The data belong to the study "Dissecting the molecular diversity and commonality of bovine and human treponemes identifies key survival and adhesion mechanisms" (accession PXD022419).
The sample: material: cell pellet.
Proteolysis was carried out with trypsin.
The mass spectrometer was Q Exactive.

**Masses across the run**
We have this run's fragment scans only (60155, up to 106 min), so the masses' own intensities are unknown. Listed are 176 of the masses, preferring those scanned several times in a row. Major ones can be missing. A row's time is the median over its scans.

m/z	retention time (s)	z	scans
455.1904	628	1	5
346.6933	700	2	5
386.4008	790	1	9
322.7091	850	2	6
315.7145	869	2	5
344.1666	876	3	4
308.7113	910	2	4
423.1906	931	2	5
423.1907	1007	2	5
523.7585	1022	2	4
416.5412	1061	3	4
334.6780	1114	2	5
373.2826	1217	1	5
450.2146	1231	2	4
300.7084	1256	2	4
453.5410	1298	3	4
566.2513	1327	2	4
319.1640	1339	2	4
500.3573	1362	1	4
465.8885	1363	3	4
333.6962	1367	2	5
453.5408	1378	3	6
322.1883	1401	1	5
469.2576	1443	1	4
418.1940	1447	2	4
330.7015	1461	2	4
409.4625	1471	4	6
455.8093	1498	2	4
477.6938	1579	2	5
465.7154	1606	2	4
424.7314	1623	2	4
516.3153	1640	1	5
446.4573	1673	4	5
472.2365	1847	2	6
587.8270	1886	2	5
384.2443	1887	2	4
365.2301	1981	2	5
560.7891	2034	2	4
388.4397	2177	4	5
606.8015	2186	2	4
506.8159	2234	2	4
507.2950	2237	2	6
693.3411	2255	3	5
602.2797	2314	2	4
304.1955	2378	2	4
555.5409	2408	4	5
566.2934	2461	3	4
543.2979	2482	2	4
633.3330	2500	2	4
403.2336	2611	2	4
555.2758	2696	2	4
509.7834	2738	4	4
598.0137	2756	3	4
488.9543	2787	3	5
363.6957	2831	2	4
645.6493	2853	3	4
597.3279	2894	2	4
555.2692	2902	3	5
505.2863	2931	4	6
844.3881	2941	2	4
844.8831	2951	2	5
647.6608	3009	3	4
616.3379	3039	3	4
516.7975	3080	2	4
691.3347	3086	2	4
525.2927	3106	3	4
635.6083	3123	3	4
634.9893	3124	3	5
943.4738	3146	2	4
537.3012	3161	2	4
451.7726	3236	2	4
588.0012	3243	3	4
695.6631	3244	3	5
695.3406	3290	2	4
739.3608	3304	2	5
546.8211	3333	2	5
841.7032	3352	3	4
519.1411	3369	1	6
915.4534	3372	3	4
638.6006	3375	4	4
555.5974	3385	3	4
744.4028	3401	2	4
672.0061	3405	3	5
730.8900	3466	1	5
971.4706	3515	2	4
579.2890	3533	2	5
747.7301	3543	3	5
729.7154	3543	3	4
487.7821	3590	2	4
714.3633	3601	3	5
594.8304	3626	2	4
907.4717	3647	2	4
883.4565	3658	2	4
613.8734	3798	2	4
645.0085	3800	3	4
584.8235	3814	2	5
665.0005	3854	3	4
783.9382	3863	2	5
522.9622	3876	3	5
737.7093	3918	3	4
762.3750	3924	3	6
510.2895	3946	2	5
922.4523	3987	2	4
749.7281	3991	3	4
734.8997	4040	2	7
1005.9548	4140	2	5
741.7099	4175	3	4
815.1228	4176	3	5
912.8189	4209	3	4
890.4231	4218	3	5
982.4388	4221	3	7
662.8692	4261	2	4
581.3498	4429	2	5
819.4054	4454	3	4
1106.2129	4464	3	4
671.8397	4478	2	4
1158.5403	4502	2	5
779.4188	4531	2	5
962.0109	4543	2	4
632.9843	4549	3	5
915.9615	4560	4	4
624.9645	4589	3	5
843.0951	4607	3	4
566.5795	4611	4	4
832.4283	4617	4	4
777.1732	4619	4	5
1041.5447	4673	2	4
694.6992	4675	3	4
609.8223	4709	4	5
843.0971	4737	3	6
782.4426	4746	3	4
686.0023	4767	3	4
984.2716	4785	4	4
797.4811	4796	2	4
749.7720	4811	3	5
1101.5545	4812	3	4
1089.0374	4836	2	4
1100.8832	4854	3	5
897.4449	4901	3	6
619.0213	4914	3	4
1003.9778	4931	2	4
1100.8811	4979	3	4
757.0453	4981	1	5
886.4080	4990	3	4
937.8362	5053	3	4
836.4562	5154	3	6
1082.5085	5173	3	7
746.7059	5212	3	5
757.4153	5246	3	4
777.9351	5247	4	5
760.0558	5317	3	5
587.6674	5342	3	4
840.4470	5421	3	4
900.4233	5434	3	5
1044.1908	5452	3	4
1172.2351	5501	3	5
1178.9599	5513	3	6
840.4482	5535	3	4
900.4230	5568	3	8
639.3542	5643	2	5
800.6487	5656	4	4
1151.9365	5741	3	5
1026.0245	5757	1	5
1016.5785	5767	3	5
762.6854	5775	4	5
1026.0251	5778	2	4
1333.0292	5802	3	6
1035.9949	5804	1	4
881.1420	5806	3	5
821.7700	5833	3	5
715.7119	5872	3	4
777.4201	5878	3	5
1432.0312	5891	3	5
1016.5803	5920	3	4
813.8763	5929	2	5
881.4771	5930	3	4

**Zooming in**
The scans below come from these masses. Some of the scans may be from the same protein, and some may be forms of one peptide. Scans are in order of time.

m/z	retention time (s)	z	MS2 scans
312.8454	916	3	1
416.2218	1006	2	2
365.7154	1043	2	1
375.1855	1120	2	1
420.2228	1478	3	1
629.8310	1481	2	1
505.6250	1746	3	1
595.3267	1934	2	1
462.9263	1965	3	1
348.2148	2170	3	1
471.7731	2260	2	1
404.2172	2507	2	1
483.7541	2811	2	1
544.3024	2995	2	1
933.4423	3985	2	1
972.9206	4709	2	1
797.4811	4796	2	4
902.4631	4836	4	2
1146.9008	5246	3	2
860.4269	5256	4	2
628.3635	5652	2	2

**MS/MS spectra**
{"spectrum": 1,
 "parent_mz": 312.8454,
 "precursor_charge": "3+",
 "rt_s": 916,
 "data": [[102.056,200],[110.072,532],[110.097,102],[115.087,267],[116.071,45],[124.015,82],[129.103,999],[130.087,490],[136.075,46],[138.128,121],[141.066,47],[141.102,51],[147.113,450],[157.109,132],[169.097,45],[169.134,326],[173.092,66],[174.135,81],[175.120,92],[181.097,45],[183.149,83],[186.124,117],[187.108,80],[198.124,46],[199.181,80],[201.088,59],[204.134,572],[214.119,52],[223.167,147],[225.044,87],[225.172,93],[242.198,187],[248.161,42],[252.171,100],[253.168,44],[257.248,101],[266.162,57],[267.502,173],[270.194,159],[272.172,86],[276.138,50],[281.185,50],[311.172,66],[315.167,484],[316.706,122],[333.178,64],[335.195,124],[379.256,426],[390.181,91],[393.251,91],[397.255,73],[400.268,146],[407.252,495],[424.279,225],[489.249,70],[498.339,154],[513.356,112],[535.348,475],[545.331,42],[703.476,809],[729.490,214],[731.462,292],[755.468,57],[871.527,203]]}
Sequence: M(ox)KNVISTK - probable
Protein: Ketoacid-binding protein (yjgF, A0A0B7GPA7, Treponema phagedenis)
Labelled peaks:
ion	m/z
y1-H2O	129.103
y1-NH3	130.087
y1	147.113
y3	335.195
b3	390.181
b4	489.249
b2	276.138
y2-NH3++	116.071
y2	248.161

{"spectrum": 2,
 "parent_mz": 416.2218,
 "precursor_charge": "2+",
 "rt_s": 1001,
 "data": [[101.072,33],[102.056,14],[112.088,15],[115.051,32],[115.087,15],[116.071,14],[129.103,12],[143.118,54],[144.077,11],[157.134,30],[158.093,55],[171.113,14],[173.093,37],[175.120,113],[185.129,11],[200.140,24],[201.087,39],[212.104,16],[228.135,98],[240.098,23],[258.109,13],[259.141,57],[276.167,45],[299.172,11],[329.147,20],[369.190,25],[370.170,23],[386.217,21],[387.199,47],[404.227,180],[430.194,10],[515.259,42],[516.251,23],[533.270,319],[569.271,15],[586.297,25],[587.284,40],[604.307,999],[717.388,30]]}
Sequence: GGIAEQTR - secure
Protein: Ketoacid-binding protein (yjgF, A0A0B7GPA7, Treponema phagedenis)
Labelled peaks:
ion	m/z
y5	604.307
y4	533.270
y3	404.227
y1	175.120
b3	228.135
y2-NH3	259.141
y1-NH3	158.093
int(GI-CO)	143.118
y3-NH3	387.199
y2	276.167
y4-H2O	515.259
y5-NH3	587.284
int(AE)	201.087
int(AE-CO)	173.093
Q immonium	101.072
b2	115.051
y6	717.388
int(IA-CO)	157.134
y5-H2O	586.297
a3	200.140
int(EQ-H2O)	240.098
y3-H2O	386.217
int(AEQ)	329.147
R-NH3 immonium	112.088
E immonium	102.056
int(GI)	171.113
int(EQ)	258.109
int(IA)	185.129
b4	299.172
int(AEQT)	430.194

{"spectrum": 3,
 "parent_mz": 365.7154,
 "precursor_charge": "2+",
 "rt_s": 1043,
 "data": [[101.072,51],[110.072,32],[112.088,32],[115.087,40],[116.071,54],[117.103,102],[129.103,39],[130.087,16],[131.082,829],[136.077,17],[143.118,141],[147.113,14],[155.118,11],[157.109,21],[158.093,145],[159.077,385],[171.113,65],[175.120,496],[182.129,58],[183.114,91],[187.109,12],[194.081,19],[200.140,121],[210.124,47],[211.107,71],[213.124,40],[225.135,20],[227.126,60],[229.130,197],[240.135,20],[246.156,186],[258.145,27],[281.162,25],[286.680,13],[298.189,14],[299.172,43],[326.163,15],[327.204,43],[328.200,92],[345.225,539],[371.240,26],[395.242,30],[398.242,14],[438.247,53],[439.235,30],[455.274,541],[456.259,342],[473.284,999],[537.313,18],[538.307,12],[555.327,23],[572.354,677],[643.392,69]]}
Sequence: SAVQVAR - secure
Protein: Ketoacid-binding protein (yjgF, A0A0B7GPA7, Treponema phagedenis)
Labelled peaks:
ion	m/z
y4	473.284
a2	131.082
y5	572.354
y4-H2O	455.274
y3	345.225
y1	175.120
b2	159.077
y4-NH3	456.259
y2-NH3	229.130
y2	246.156
y1-NH3	158.093
int(AV-CO)	143.118
y3-NH3	328.200
y6	643.392
int(AV)	171.113
Q immonium	101.072
int(AVQ)	299.172
int(VQV)	327.204
R-NH3 immonium	112.088
b3	258.145
y5-NH3	555.327
y1-H2O	157.109
b3-H2O	240.135
int(AVQV)	398.242
y5++	286.680

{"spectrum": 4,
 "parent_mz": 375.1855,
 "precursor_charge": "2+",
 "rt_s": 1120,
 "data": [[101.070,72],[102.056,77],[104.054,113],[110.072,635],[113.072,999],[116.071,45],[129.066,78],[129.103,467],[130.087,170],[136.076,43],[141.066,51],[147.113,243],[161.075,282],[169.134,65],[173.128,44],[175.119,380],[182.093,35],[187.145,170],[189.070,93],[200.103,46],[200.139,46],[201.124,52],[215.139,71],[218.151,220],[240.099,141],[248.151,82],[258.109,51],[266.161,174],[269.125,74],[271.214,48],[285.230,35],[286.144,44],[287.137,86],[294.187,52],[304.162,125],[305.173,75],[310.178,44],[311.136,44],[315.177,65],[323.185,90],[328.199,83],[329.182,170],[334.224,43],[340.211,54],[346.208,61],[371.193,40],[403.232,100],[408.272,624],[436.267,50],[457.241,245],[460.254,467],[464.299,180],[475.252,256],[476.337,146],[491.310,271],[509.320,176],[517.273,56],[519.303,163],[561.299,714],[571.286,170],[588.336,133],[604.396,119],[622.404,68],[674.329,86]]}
Sequence: GMTGVER - secure
Protein: ABC transporter ATP-binding protein (FUT82_11465, A0AAE6IUS2, Treponema phagedenis)
Labelled peaks:
ion	m/z
y5	561.299
y4	460.254
y1	175.119
a2	161.075
y2	304.162
M immonium	104.054
y3	403.232
b2	189.070
y2-NH3	287.137
y6-H2O	674.329
E immonium	102.056
Another precursor seems to contribute: HKGITLEQAK [z=3] - y1 147.113, y2 218.151, b2 266.161, b3 323.185, y3 346.208, b4 436.267, y4 475.252, y5 588.336

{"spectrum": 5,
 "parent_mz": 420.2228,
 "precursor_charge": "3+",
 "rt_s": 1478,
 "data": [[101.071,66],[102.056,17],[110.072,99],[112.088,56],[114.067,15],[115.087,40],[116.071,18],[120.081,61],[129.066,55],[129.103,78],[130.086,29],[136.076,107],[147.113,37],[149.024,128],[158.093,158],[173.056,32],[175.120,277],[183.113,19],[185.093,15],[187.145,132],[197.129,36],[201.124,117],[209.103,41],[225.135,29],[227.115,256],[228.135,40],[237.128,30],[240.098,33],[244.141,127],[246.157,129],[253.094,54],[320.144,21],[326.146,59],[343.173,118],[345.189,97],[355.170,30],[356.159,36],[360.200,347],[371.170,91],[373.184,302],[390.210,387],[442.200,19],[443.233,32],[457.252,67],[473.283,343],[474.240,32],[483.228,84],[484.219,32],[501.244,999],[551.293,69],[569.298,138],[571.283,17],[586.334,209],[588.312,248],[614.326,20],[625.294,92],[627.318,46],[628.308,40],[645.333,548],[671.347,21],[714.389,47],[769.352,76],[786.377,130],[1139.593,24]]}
Sequence: SREQIGDLNAR - secure
Protein: ABC transporter ATP-binding protein (FUT82_11465, A0AAE6IUS2, Treponema phagedenis)
Labelled peaks:
ion	m/z
b4	501.244
y6	645.333
y3	360.200
y4	473.283
b3	373.184
y1	175.120
b2-NH3	227.115
y5	588.312
a5	586.334
y1-NH3	158.093
b7	786.377
y2	246.157
b2	244.141
y3-NH3	343.173
a3	345.189
b4-H2O	483.228
b7-NH3	769.352
Q immonium	101.071
R-NH3 immonium	112.088
y6-H2O	627.318
y6-NH3	628.308
int(LN)	228.135
b3-NH3	356.159
b4-NH3	484.219
int(GD)	173.056
b3-H2O	355.170
b6	671.347
b5	614.326
y5-NH3	571.283
E immonium	102.056

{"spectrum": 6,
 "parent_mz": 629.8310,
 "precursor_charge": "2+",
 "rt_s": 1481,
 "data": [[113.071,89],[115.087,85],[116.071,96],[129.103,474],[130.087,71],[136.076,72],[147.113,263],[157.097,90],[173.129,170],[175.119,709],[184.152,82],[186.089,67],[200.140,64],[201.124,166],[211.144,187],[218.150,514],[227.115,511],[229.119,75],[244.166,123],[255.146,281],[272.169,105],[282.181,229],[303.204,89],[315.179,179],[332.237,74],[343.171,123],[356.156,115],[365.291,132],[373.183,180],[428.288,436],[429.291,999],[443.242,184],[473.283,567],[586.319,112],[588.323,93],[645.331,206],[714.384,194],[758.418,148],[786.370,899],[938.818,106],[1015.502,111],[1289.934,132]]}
Same neutral mass as scan 5, in a different charge state and at about the same time. Recurring here: scan 5's b3, b7, y1, y4 and y6.
Sequence: SREQIGDLNAR - secure
Protein: ABC transporter ATP-binding protein (FUT82_11465, A0AAE6IUS2, Treponema phagedenis)
Labelled peaks:
ion	m/z
b7	786.370
y1	175.119
y4	473.283
b2-NH3	227.115
y6	645.331
b3	373.183
y7	758.418
y3-NH3	343.171
b3-NH3	356.156
y10++	586.319
y9	1015.502

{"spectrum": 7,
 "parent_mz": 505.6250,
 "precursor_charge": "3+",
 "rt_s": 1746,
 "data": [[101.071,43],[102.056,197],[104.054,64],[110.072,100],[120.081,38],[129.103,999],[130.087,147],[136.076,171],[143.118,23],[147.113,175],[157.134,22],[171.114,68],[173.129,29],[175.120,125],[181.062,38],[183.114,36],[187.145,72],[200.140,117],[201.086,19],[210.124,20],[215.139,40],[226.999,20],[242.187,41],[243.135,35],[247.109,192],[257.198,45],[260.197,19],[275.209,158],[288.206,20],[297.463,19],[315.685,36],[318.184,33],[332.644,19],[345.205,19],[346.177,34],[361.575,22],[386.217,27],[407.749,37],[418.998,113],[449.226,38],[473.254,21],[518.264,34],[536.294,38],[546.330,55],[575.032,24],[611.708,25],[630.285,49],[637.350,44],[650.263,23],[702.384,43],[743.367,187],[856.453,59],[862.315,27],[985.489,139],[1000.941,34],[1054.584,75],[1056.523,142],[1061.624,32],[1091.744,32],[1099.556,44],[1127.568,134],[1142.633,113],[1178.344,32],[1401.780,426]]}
Sequence: IGASREEIIEAAKK - secure
Protein: ABC transporter ATP-binding protein (FUT82_11465, A0AAE6IUS2, Treponema phagedenis)
Labelled peaks:
ion	m/z
y1-H2O	129.103
y13	1401.780
E immonium	102.056
b7	743.367
y1	147.113
y2	275.209
y1-NH3	130.087
b2	171.114
b8	856.453
y5	546.330
y2-H2O	257.198
y11++	637.350
a2	143.118

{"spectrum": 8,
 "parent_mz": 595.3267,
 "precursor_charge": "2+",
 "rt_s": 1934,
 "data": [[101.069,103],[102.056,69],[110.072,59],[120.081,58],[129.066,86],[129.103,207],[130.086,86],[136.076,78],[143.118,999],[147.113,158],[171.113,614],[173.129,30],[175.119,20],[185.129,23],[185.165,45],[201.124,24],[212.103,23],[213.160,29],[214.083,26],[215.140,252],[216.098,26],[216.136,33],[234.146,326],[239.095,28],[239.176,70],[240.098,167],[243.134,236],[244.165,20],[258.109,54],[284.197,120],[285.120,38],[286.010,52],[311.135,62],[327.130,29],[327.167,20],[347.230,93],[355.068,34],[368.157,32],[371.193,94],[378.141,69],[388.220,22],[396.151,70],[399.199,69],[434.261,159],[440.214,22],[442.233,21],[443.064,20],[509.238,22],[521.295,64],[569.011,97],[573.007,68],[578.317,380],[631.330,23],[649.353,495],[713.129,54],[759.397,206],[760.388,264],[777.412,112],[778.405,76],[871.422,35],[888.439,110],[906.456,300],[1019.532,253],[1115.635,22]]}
Sequence: AVLEQAGSSLSK - secure
Protein: Ketoacid-binding protein (yjgF, A0A0B7GPA7, Treponema phagedenis)
Labelled peaks:
ion	m/z
a2	143.118
b2	171.113
y7	649.353
y6	578.317
y2	234.146
y9	906.456
y8-NH3	760.388
y10	1019.532
int(LE-CO)	215.140
int(LE)	243.134
y1-H2O	129.103
y8-H2O	759.397
int(EQ-H2O)	240.098
y4	434.261
y1	147.113
b3	284.197
y8	777.412
y9-H2O	888.439
int(LEQ)	371.193
y3	347.230
y1-NH3	130.086
int(AG)	129.066
E immonium	102.056
y5	521.295
int(EQ)	258.109
int(VL-CO)	185.165
y2-H2O	216.136
int(SL-CO)	173.129
int(VL)	213.160
int(AGS)	216.098
int(SL)	201.124
int(LEQA)	442.233

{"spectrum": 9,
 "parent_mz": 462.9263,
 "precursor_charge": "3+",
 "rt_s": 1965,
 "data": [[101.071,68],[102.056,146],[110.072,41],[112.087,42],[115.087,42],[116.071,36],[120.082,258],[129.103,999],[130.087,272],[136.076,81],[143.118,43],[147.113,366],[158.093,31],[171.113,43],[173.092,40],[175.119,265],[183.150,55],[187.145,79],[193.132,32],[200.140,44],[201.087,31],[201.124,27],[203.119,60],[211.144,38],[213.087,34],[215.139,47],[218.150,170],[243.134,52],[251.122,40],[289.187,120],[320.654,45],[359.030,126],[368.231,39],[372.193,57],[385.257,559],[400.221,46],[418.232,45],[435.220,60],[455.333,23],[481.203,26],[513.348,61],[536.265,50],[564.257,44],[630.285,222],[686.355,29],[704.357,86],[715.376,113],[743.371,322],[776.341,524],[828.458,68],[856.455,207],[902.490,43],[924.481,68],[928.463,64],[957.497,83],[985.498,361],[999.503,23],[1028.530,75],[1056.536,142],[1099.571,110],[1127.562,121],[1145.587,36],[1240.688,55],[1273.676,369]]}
Relative to scan 7, this peptide measures about 128.10 Da lighter. Recurring here: that scan's b2, b7, b8 and y1. Moved by the same mass: scan 7's y5 to 418.232 (y4 here), y13 to 1273.676 (y12 here).
Sequence: IGASREEIIEAAK - secure
Protein: ABC transporter ATP-binding protein (FUT82_11465, A0AAE6IUS2, Treponema phagedenis)
Labelled peaks:
ion	m/z
y1-H2O	129.103
y12	1273.676
y1	147.113
b7	743.371
y1-NH3	130.087
b8	856.455
y2	218.150
E immonium	102.056
y3	289.187
a7	715.376
a8	828.458
b7++	372.193
y4-H2O	400.221
y4	418.232
y2-H2O	200.140
y8	902.490
a2	143.118
b2	171.113
R-NH3 immonium	112.087
y2-NH3	201.124
Another precursor seems to contribute: FMREPDVKPLR [z=3] - y1 175.119, y3 385.257, b3 435.220, b4 564.257, b6 776.341, y10 1240.688

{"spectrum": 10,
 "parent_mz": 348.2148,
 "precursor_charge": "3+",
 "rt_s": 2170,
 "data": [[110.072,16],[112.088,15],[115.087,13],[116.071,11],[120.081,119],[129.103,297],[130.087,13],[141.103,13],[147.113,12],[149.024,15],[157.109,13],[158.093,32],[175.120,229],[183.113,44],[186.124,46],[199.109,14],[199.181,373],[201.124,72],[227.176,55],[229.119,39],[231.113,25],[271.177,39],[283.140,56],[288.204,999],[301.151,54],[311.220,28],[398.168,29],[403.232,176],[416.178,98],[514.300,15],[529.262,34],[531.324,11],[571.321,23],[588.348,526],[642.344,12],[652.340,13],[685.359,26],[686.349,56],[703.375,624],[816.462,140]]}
Sequence: ILLDGKDIR - secure
Protein: ABC transporter ATP-binding protein (FUT82_11465, A0AAE6IUS2, Treponema phagedenis)
Labelled peaks:
ion	m/z
y2	288.204
y6	703.375
y5	588.348
a2	199.181
y1	175.120
y3	403.232
y7	816.462
int(DGKD)	416.178
int(LD-CO)	201.124
y6-NH3	686.349
b2	227.176
int(DGK)	301.151
int(GK)	186.124
int(LD)	229.119
y2-NH3	271.177
y1-NH3	158.093
y6-H2O	685.359
y5-NH3	571.321
R-NH3 immonium	112.088
y4-NH3	514.300
y1-H2O	157.109
y4	531.324

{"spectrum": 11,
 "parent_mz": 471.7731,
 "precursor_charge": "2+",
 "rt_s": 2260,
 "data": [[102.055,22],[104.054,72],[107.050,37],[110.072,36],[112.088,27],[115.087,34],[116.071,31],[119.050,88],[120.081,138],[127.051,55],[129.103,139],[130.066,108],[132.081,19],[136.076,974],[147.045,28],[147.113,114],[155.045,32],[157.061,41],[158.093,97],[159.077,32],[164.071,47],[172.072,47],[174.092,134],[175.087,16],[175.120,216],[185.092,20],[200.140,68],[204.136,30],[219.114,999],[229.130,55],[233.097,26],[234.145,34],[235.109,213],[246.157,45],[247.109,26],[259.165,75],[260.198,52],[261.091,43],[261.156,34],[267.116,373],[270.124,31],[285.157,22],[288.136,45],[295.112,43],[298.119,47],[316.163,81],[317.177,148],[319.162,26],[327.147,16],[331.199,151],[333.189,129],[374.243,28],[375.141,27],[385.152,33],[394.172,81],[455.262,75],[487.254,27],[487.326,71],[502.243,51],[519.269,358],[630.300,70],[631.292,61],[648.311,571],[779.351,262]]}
Sequence: GNNGLLNIK - favoured
Protein: ABC transporter ATP-binding protein (FUT82_11465, A0AAE6IUS2, Treponema phagedenis), if the peptide is right
Labelled peaks:
ion	m/z
y1-H2O	129.103
y1	147.113
y4	487.326
y2	260.198
b2	172.072
b2-NH3	155.045
y3	374.243
Another precursor seems to contribute: YMEWSAR [z=2] - y1 175.120, y2 246.157, b2 295.112, y3 333.189, y4 519.269, y5 648.311, y6 779.351

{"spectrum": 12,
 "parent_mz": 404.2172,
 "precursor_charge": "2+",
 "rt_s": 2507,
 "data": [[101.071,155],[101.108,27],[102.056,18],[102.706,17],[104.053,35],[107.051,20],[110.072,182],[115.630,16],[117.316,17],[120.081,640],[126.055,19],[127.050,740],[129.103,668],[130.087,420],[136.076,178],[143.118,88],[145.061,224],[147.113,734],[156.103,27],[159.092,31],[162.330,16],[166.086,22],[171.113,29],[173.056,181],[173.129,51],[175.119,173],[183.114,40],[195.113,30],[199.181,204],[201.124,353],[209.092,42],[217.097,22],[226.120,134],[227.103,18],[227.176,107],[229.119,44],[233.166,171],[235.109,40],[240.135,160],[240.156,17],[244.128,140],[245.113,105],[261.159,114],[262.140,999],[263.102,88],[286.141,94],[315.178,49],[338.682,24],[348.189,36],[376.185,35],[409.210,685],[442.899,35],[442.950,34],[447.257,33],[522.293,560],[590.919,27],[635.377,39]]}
Sequence: GDILFDK - secure
Protein: ABC transporter ATP-binding protein (FUT82_11465, A0AAE6IUS2, Treponema phagedenis)
Labelled peaks:
ion	m/z
y2	262.140
y1	147.113
y3	409.210
y1-H2O	129.103
F immonium	120.081
y4	522.293
y1-NH3	130.087
int(DI-CO)	201.124
a2	145.061
int(IL-CO)	199.181
b2	173.056
int(LF-CO)	233.166
y2-H2O	244.128
int(LF)	261.159
int(IL)	227.176
y2-NH3	245.113
b3	286.141
int(FD)	263.102
int(DI)	229.119
int(FD-CO)	235.109
y5	635.377
int(LFD)	376.185
K immonium	101.108

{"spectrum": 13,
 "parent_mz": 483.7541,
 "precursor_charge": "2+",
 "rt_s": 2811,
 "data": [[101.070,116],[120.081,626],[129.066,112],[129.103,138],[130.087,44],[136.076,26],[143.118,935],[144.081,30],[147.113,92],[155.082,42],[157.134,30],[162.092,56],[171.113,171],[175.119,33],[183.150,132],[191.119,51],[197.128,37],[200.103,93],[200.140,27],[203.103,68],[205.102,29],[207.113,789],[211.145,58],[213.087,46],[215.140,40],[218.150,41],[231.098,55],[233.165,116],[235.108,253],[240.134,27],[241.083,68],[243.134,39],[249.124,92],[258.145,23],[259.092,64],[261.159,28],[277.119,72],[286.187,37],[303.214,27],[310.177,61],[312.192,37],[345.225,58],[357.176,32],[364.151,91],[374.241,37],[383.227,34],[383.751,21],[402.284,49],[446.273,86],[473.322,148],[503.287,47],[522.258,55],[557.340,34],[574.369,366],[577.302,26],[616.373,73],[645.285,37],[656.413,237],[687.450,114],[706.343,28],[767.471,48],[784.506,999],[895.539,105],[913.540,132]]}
Sequence: FIEIMDAK - probable
Protein: ABC transporter ATP-binding protein (FUT82_11465, A0AAE6IUS2, Treponema phagedenis)
Labelled peaks:
ion	m/z
F immonium	120.081
y1-H2O	129.103
a2	233.165
y1	147.113
b4	503.287
y1-NH3	130.087
y2	218.150
y6	706.343
b2	261.159
y2-H2O	200.140
y5	577.302
Another precursor seems to contribute: GLSFEEPLTAVRK [z=3] - b2 171.113, b3 258.145, y2 303.214, y3 402.284, y4 473.322, y5 574.369, y6 687.450, y7 784.506

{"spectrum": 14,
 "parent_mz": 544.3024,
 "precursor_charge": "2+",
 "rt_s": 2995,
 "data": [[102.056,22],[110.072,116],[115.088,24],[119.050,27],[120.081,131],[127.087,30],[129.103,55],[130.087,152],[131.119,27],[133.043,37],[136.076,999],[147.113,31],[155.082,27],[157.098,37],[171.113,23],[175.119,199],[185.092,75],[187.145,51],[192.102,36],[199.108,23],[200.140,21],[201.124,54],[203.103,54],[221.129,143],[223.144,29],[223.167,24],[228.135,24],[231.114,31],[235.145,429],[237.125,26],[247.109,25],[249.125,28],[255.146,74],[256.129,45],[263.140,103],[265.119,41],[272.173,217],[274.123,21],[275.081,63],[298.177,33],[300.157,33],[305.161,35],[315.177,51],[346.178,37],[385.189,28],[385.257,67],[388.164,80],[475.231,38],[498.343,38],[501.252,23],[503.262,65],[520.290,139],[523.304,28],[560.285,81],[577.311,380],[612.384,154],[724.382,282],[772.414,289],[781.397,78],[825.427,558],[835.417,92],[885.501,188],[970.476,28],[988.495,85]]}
Sequence: TTLC(cam)NLIPR - secure
Protein: ABC transporter ATP-binding protein (FUT82_11465, A0AAE6IUS2, Treponema phagedenis)
Labelled peaks:
ion	m/z
y6	772.414
y2	272.173
y1	175.119
y7	885.501
y5	612.384
int(LC(cam)N)	388.164
b2-H2O	185.092
y2-NH3	255.146
y3	385.257
b2	203.103
y4	498.343
C(cam) immonium	133.043
b3-H2O	298.177
int(LC(cam)NL)	501.252
Another precursor seems to contribute: VYTFGPTFR [z=2] - b2 263.140, y4 520.290, y5 577.311, y6 724.382, y7 825.427, y8 988.495

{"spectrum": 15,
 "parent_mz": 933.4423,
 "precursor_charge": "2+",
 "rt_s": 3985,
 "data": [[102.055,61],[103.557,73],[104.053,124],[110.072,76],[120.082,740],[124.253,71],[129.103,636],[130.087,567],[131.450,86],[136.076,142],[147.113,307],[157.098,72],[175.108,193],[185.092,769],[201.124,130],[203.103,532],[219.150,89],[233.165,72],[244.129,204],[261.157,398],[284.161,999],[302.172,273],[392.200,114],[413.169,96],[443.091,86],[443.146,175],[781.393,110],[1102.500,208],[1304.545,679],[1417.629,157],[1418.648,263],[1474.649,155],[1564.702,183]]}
Sequence: TTVFLSDINNFAEMNK plus a sodium ion in place of a proton (+21.982 Da), site not determined - probable
Protein: Ketoacid-binding protein (yjgF, A0A0B7GPA7, Treponema phagedenis)
Labelled peaks:
ion	m/z
b3-H2O	284.161
b2-H2O	185.092
F immonium	120.082
y11	1304.545
y1-H2O	129.103
y1-NH3	130.087
b2	203.103
y2	261.157
y1	147.113
b3	302.172
y9	1102.500
y2-NH3	244.129
a2	175.108
y13	1564.702
y12	1417.629
int(TV)	201.124
M immonium	104.053
y3	392.200

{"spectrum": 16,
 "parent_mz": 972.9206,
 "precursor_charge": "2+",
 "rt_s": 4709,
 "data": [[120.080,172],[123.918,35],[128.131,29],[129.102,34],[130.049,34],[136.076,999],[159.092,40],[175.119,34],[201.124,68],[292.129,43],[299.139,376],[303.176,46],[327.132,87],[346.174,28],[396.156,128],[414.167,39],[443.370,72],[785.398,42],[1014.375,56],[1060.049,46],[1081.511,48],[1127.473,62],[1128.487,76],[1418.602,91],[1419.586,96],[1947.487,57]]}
Sequence: YYSLYQLYGQGYFEE plus a sodium ion in place of a proton (+21.982 Da), site not determined - uncertain
Protein: ABC transporter ATP-binding protein (FUT82_11465, A0AAE6IUS2, Treponema phagedenis), if the peptide is right
Labelled peaks:
ion	m/z
Y immonium	136.076
a2	299.139
F immonium	120.080
b3-H2O	396.156
y11	1418.602
b2	327.132
int(SL)	201.124
y9	1127.473
y8	1014.375
int(YQ)	292.129
b3	414.167
y1-H2O	130.049

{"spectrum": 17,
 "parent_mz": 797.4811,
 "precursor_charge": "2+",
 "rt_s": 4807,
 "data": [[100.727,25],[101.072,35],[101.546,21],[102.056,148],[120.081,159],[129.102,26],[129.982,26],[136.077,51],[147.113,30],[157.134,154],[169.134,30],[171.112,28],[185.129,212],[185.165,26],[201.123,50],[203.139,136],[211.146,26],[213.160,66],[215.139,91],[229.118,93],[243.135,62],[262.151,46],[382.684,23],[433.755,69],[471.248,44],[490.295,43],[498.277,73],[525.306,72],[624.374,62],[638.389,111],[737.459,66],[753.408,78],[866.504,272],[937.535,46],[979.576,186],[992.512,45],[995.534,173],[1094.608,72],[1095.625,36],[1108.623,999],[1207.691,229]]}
Sequence: IPKDALVEIEVIALA - probable
Protein: Ketoacid-binding protein (yjgF, A0A0B7GPA7, Treponema phagedenis)
Labelled peaks:
ion	m/z
b10	1108.623
b8	866.504
b11	1207.691
y2-H2O	185.129
b9	979.576
E immonium	102.056
y2	203.139
b6	638.389
int(VE)	229.118
int(EI-CO)	215.139
b5	525.306
b8++	433.755
b7	737.459
int(LV)	213.160
int(EI)	243.135
int(PKDALV)	624.374
int(VE-CO)	201.123
int(VEIE)	471.248
b9++	490.295
int(LV-CO)	185.165
b2	211.146

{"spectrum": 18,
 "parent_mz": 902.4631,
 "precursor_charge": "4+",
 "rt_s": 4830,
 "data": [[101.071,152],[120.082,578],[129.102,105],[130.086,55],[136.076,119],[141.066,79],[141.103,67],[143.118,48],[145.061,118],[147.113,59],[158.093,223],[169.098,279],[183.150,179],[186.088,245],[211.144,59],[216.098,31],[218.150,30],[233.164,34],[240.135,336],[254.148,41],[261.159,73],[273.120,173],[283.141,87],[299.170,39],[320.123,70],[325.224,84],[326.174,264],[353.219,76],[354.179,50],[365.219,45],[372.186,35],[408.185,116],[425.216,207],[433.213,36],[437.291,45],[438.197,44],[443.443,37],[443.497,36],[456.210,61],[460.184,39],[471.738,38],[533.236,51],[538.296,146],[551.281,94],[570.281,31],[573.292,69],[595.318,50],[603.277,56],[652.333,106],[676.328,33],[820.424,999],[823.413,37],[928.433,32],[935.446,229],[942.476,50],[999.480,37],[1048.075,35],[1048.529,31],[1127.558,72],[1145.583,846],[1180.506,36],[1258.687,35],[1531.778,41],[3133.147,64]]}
Sequence: NAPAAIGPYSQGISAN(deam)GFIFVSGQLPIDPATGEFAK - uncertain; NAPAAIGPYSQGISANGFIFVSGQ(deam)LPIDPATGEFAK - outside chance; NAPAAIGPYSQGISANGFIFVSGQLPIDPATGEFAK picked at isotope +1 - outside chance
A deamidated peptide is hard to tell from a heavier isotope of the unmodified one.
Protein: Ketoacid-binding protein (yjgF, A0A0B7GPA7, Treponema phagedenis)
Labelled peaks (best match):
ion	m/z
y8	820.424
y11	1145.583
F immonium	120.082
int(APA)	240.135
int(AP)	169.098
int(PID)	326.174
b2	186.088
y9	935.446
a2	158.093
b5	425.216
int(LP-CO)	183.150
int(SQG)	273.120
Q immonium	101.071
b6	538.296
Y immonium	136.076
int(SG)	145.061
b5-NH3	408.185
y6	652.333
y1-H2O	129.102
y5	551.281
b3	283.141
int(PAAI)	353.219
int(FI)	261.159
b12	1127.558
int(N(deam)GF)	320.123
y11++	573.292
int(AP-CO)	141.103
int(PATGE)	456.210
y1	147.113
int(LP)	211.144
int(PATGEF)	603.277
y1-NH3	130.086
int(PYSQG)	533.236
b4	354.179
b7	595.318
b10	942.476
y3	365.219
int(QGI)	299.170
y12	1258.687
int(VSGQ)	372.186
int(FI-CO)	233.164
int(SQ)	216.098
y10	1048.529
y2	218.150

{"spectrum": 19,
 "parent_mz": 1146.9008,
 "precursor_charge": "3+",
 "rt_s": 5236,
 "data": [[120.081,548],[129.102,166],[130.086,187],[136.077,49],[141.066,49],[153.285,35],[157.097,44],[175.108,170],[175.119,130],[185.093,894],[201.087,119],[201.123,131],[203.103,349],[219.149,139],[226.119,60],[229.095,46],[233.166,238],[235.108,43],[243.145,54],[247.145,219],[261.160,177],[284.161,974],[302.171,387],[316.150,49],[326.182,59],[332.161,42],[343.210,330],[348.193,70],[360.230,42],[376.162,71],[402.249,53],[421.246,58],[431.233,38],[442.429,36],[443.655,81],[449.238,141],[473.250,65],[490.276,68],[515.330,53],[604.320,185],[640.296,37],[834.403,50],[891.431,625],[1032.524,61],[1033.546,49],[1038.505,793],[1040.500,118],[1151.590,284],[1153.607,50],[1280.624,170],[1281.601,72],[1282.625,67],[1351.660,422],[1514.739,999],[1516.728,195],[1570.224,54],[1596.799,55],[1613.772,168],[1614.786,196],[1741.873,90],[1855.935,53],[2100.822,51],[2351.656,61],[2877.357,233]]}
Compared with scan 15, this peptide measures about 1572.81 Da heavier. Recurring here: scan 15's b2 and b3. Moved by the same mass: scan 15's y11 to 2877.357 (y25 here).
Sequence: TTVFLSDINNFAEMNKVYAEIFGTENFPAR - secure
Protein: Ketoacid-binding protein (yjgF, A0A0B7GPA7, Treponema phagedenis)
Labelled peaks:
ion	m/z
y13	1514.739
b3-H2O	284.161
b2-H2O	185.093
y9	1038.505
y8	891.431
F immonium	120.081
y12	1351.660
b3	302.171
b2	203.103
y3	343.210
y10	1151.590
int(FL-CO)	233.166
y25	2877.357
int(VF)	247.145
y14 iso1	1614.786
y5	604.320
int(FL)	261.160
a2	175.108
y11	1280.624
y14	1613.772
b4	449.238
int(VF-CO)	219.149
int(TV)	201.123
y1	175.119
int(AE)	201.087
y15	1741.873
y22++	1281.601
int(NNF)	376.162
int(TVF)	348.193
y4	490.276
y4-NH3	473.250
y3-NH3	326.182
a4	421.246
y14-NH3	1596.799
int(NK)	243.145
y16	1855.935
y7	834.403
int(LSD)	316.150
Y immonium	136.077
int(NN)	229.095
int(YA)	235.108
int(VFL)	360.230
b4-H2O	431.233

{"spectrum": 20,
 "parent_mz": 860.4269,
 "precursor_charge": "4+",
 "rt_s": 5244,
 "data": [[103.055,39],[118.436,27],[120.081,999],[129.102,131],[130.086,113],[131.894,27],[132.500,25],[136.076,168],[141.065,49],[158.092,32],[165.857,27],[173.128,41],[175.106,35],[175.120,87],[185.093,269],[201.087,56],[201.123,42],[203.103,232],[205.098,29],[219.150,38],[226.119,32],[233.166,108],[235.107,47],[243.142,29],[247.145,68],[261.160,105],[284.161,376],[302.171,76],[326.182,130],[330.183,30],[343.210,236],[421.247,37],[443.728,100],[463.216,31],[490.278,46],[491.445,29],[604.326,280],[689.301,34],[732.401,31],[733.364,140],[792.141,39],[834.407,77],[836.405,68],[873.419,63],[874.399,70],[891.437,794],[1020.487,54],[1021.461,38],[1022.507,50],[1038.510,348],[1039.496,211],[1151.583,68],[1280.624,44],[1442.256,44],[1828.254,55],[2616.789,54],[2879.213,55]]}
Same neutral mass as scan 19, in a different charge state and at about the same time. Shared peaks include that scan's y3, y4, y5, y7, y8, y9, y10 and y11.
Sequence: TTVFLSDINNFAEMNKVYAEIFGTENFPAR - probable
Protein: Ketoacid-binding protein (yjgF, A0A0B7GPA7, Treponema phagedenis)
Labelled peaks:
ion	m/z
F immonium	120.081
y8	891.437
b3-H2O	284.161
y9	1038.510
y5	604.326
b2-H2O	185.093
y3	343.210
b2	203.103
Y immonium	136.076
y6	733.364
y3-NH3	326.182
int(FL-CO)	233.166
int(FL)	261.160
y1	175.120
y7	834.407
b3	302.171
y8-NH3	874.399
y10	1151.583
int(VF)	247.145
y8-H2O	873.419
int(AE)	201.087
y9-H2O	1020.487
int(YA)	235.107
y4	490.278
y11	1280.624
int(TV)	201.123
int(TV-CO)	173.128
int(VF-CO)	219.150
y9-NH3	1021.461
a2	175.106
y1-NH3	158.092
int(FG)	205.098

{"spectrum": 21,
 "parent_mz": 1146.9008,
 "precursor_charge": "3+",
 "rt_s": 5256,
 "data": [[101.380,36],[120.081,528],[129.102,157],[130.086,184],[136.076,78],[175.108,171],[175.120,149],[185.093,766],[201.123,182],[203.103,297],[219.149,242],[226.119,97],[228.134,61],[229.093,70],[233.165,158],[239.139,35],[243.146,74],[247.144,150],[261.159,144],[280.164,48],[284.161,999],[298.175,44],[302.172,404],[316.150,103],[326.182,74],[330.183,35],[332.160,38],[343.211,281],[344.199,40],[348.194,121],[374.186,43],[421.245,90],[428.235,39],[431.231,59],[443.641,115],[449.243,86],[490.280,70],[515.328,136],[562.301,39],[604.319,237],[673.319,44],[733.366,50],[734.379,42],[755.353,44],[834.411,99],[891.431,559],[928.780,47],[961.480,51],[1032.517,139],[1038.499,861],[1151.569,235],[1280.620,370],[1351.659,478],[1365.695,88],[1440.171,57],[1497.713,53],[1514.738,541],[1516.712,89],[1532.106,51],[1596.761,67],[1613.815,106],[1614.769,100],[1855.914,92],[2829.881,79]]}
The same precursor as scan 19 and at about the same time. Recurring here: scan 19's y7, y8, y9, y10, y11, y12, y13 and y16.
Sequence: TTVFLSDINNFAEMNKVYAEIFGTENFPAR - secure
Protein: Ketoacid-binding protein (yjgF, A0A0B7GPA7, Treponema phagedenis)
Labelled peaks:
ion	m/z
b3-H2O	284.161
y9	1038.499
b2-H2O	185.093
y8	891.431
y13	1514.738
F immonium	120.081
y12	1351.659
b3	302.172
y11	1280.620
b2	203.103
y3	343.211
int(VF-CO)	219.149
y5	604.319
y10	1151.569
int(TV)	201.123
a2	175.108
int(FL-CO)	233.165
int(VF)	247.144
y1	175.120
int(FL)	261.159
int(TVF)	348.194
y14	1613.815
int(LSD)	316.150
y7	834.411
y16	1855.914
a4	421.245
b4	449.243
Y immonium	136.076
int(NK)	243.146
y3-NH3	326.182
int(NN)	229.093
y4	490.280
y14-NH3	1596.761
int(IN)	228.134
b4-H2O	431.231
y13-NH3	1497.713
y6	733.366
int(MNK)	374.186
int(TVF-H2O)	330.183

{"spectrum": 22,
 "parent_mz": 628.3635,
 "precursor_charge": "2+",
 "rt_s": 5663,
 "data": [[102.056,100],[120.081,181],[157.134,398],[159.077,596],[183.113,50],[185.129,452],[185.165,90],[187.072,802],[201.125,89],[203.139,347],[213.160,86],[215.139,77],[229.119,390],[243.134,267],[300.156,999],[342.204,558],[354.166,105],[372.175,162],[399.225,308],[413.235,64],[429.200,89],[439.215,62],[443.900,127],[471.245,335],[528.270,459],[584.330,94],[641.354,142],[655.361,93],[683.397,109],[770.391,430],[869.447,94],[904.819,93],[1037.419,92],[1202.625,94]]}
Against scan 17, this peptide measures about 338.24 Da lighter. The peaks in common include that scan's y2. Shifted by that mass: scan 17's b5 to 187.072 (b2 here), b6 to 300.156 (b3 here), b7 to 399.225 (b4 here), b8 to 528.270 (b5 here), b9 to 641.354 (b6 here).
Sequence: DALVEIEVIALA - secure
Protein: Ketoacid-binding protein (yjgF, A0A0B7GPA7, Treponema phagedenis)
Labelled peaks:
ion	m/z
b3	300.156
b2	187.072
a2	159.077
int(LVE)	342.204
b5	528.270
y2-H2O	185.129
b7	770.391
int(VE)	229.119
y2	203.139
int(VEIE)	471.245
b4	399.225
int(EI)	243.134
int(EIE)	372.175
b6	641.354
int(EIE-H2O)	354.166
E immonium	102.056
int(LV-CO)	185.165
int(VE-CO)	201.125
int(LV)	213.160
int(EI-CO)	215.139

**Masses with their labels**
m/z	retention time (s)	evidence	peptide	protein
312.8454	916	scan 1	M(ox)KNVISTK	yjgF
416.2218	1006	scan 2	GGIAEQTR	yjgF
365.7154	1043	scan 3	SAVQVAR	yjgF
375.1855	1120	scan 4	GMTGVER	ABC transporter ATP-binding protein (A0AAE6IUS2)
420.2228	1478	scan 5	SREQIGDLNAR	ABC transporter ATP-binding protein (A0AAE6IUS2)
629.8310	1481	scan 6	SREQIGDLNAR	ABC transporter ATP-binding protein (A0AAE6IUS2)
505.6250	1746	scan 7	IGASREEIIEAAKK	ABC transporter ATP-binding protein (A0AAE6IUS2)
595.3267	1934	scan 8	AVLEQAGSSLSK	yjgF
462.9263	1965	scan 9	IGASREEIIEAAK	ABC transporter ATP-binding protein (A0AAE6IUS2)
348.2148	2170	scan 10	ILLDGKDIR	ABC transporter ATP-binding protein (A0AAE6IUS2)
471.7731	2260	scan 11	GNNGLLNIK (uncertain)	ABC transporter ATP-binding protein (A0AAE6IUS2), if the peptide is right
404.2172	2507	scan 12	GDILFDK	ABC transporter ATP-binding protein (A0AAE6IUS2)
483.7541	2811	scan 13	FIEIMDAK	ABC transporter ATP-binding protein (A0AAE6IUS2)
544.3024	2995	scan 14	TTLC(cam)NLIPR	ABC transporter ATP-binding protein (A0AAE6IUS2)
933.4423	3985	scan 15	TTVFLSDINNFAEMNK + a sodium ion in place of a proton (+21.982 Da) (site open)	yjgF
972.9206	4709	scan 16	YYSLYQLYGQGYFEE with a sodium ion in place of a proton (+21.982 Da); the site is not settled (only a guess)	ABC transporter ATP-binding protein (A0AAE6IUS2), if the peptide is right
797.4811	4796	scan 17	IPKDALVEIEVIALA	yjgF
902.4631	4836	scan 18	NAPAAIGPYSQGISAN(deam)GFIFVSGQLPIDPATGEFAK (uncertain)	yjgF
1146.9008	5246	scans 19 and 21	TTVFLSDINNFAEMNKVYAEIFGTENFPAR	yjgF
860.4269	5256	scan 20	TTVFLSDINNFAEMNKVYAEIFGTENFPAR	yjgF
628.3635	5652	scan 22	DALVEIEVIALA	yjgF

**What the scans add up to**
- Scans 1, 2, 3, 8, 15, 17, 18, 19, 20, 21 and 22: 9 peptides of Ketoacid-binding protein (yjgF, A0A0B7GPA7, Treponema phagedenis). These scans cover residues 1-52, 60-71 and 75-126 of its 126 residues.
- Scans 4, 5, 6, 7, 9, 10, 12, 13 and 14: 8 peptides of ABC transporter ATP-binding protein (FUT82_11465, A0AAE6IUS2, Treponema phagedenis). These scans cover residues 200-210, 315-329, 346-352, 389-397, 406-414 and 448-461 of its 591 residues. Scans 11 and 16 may belong here too.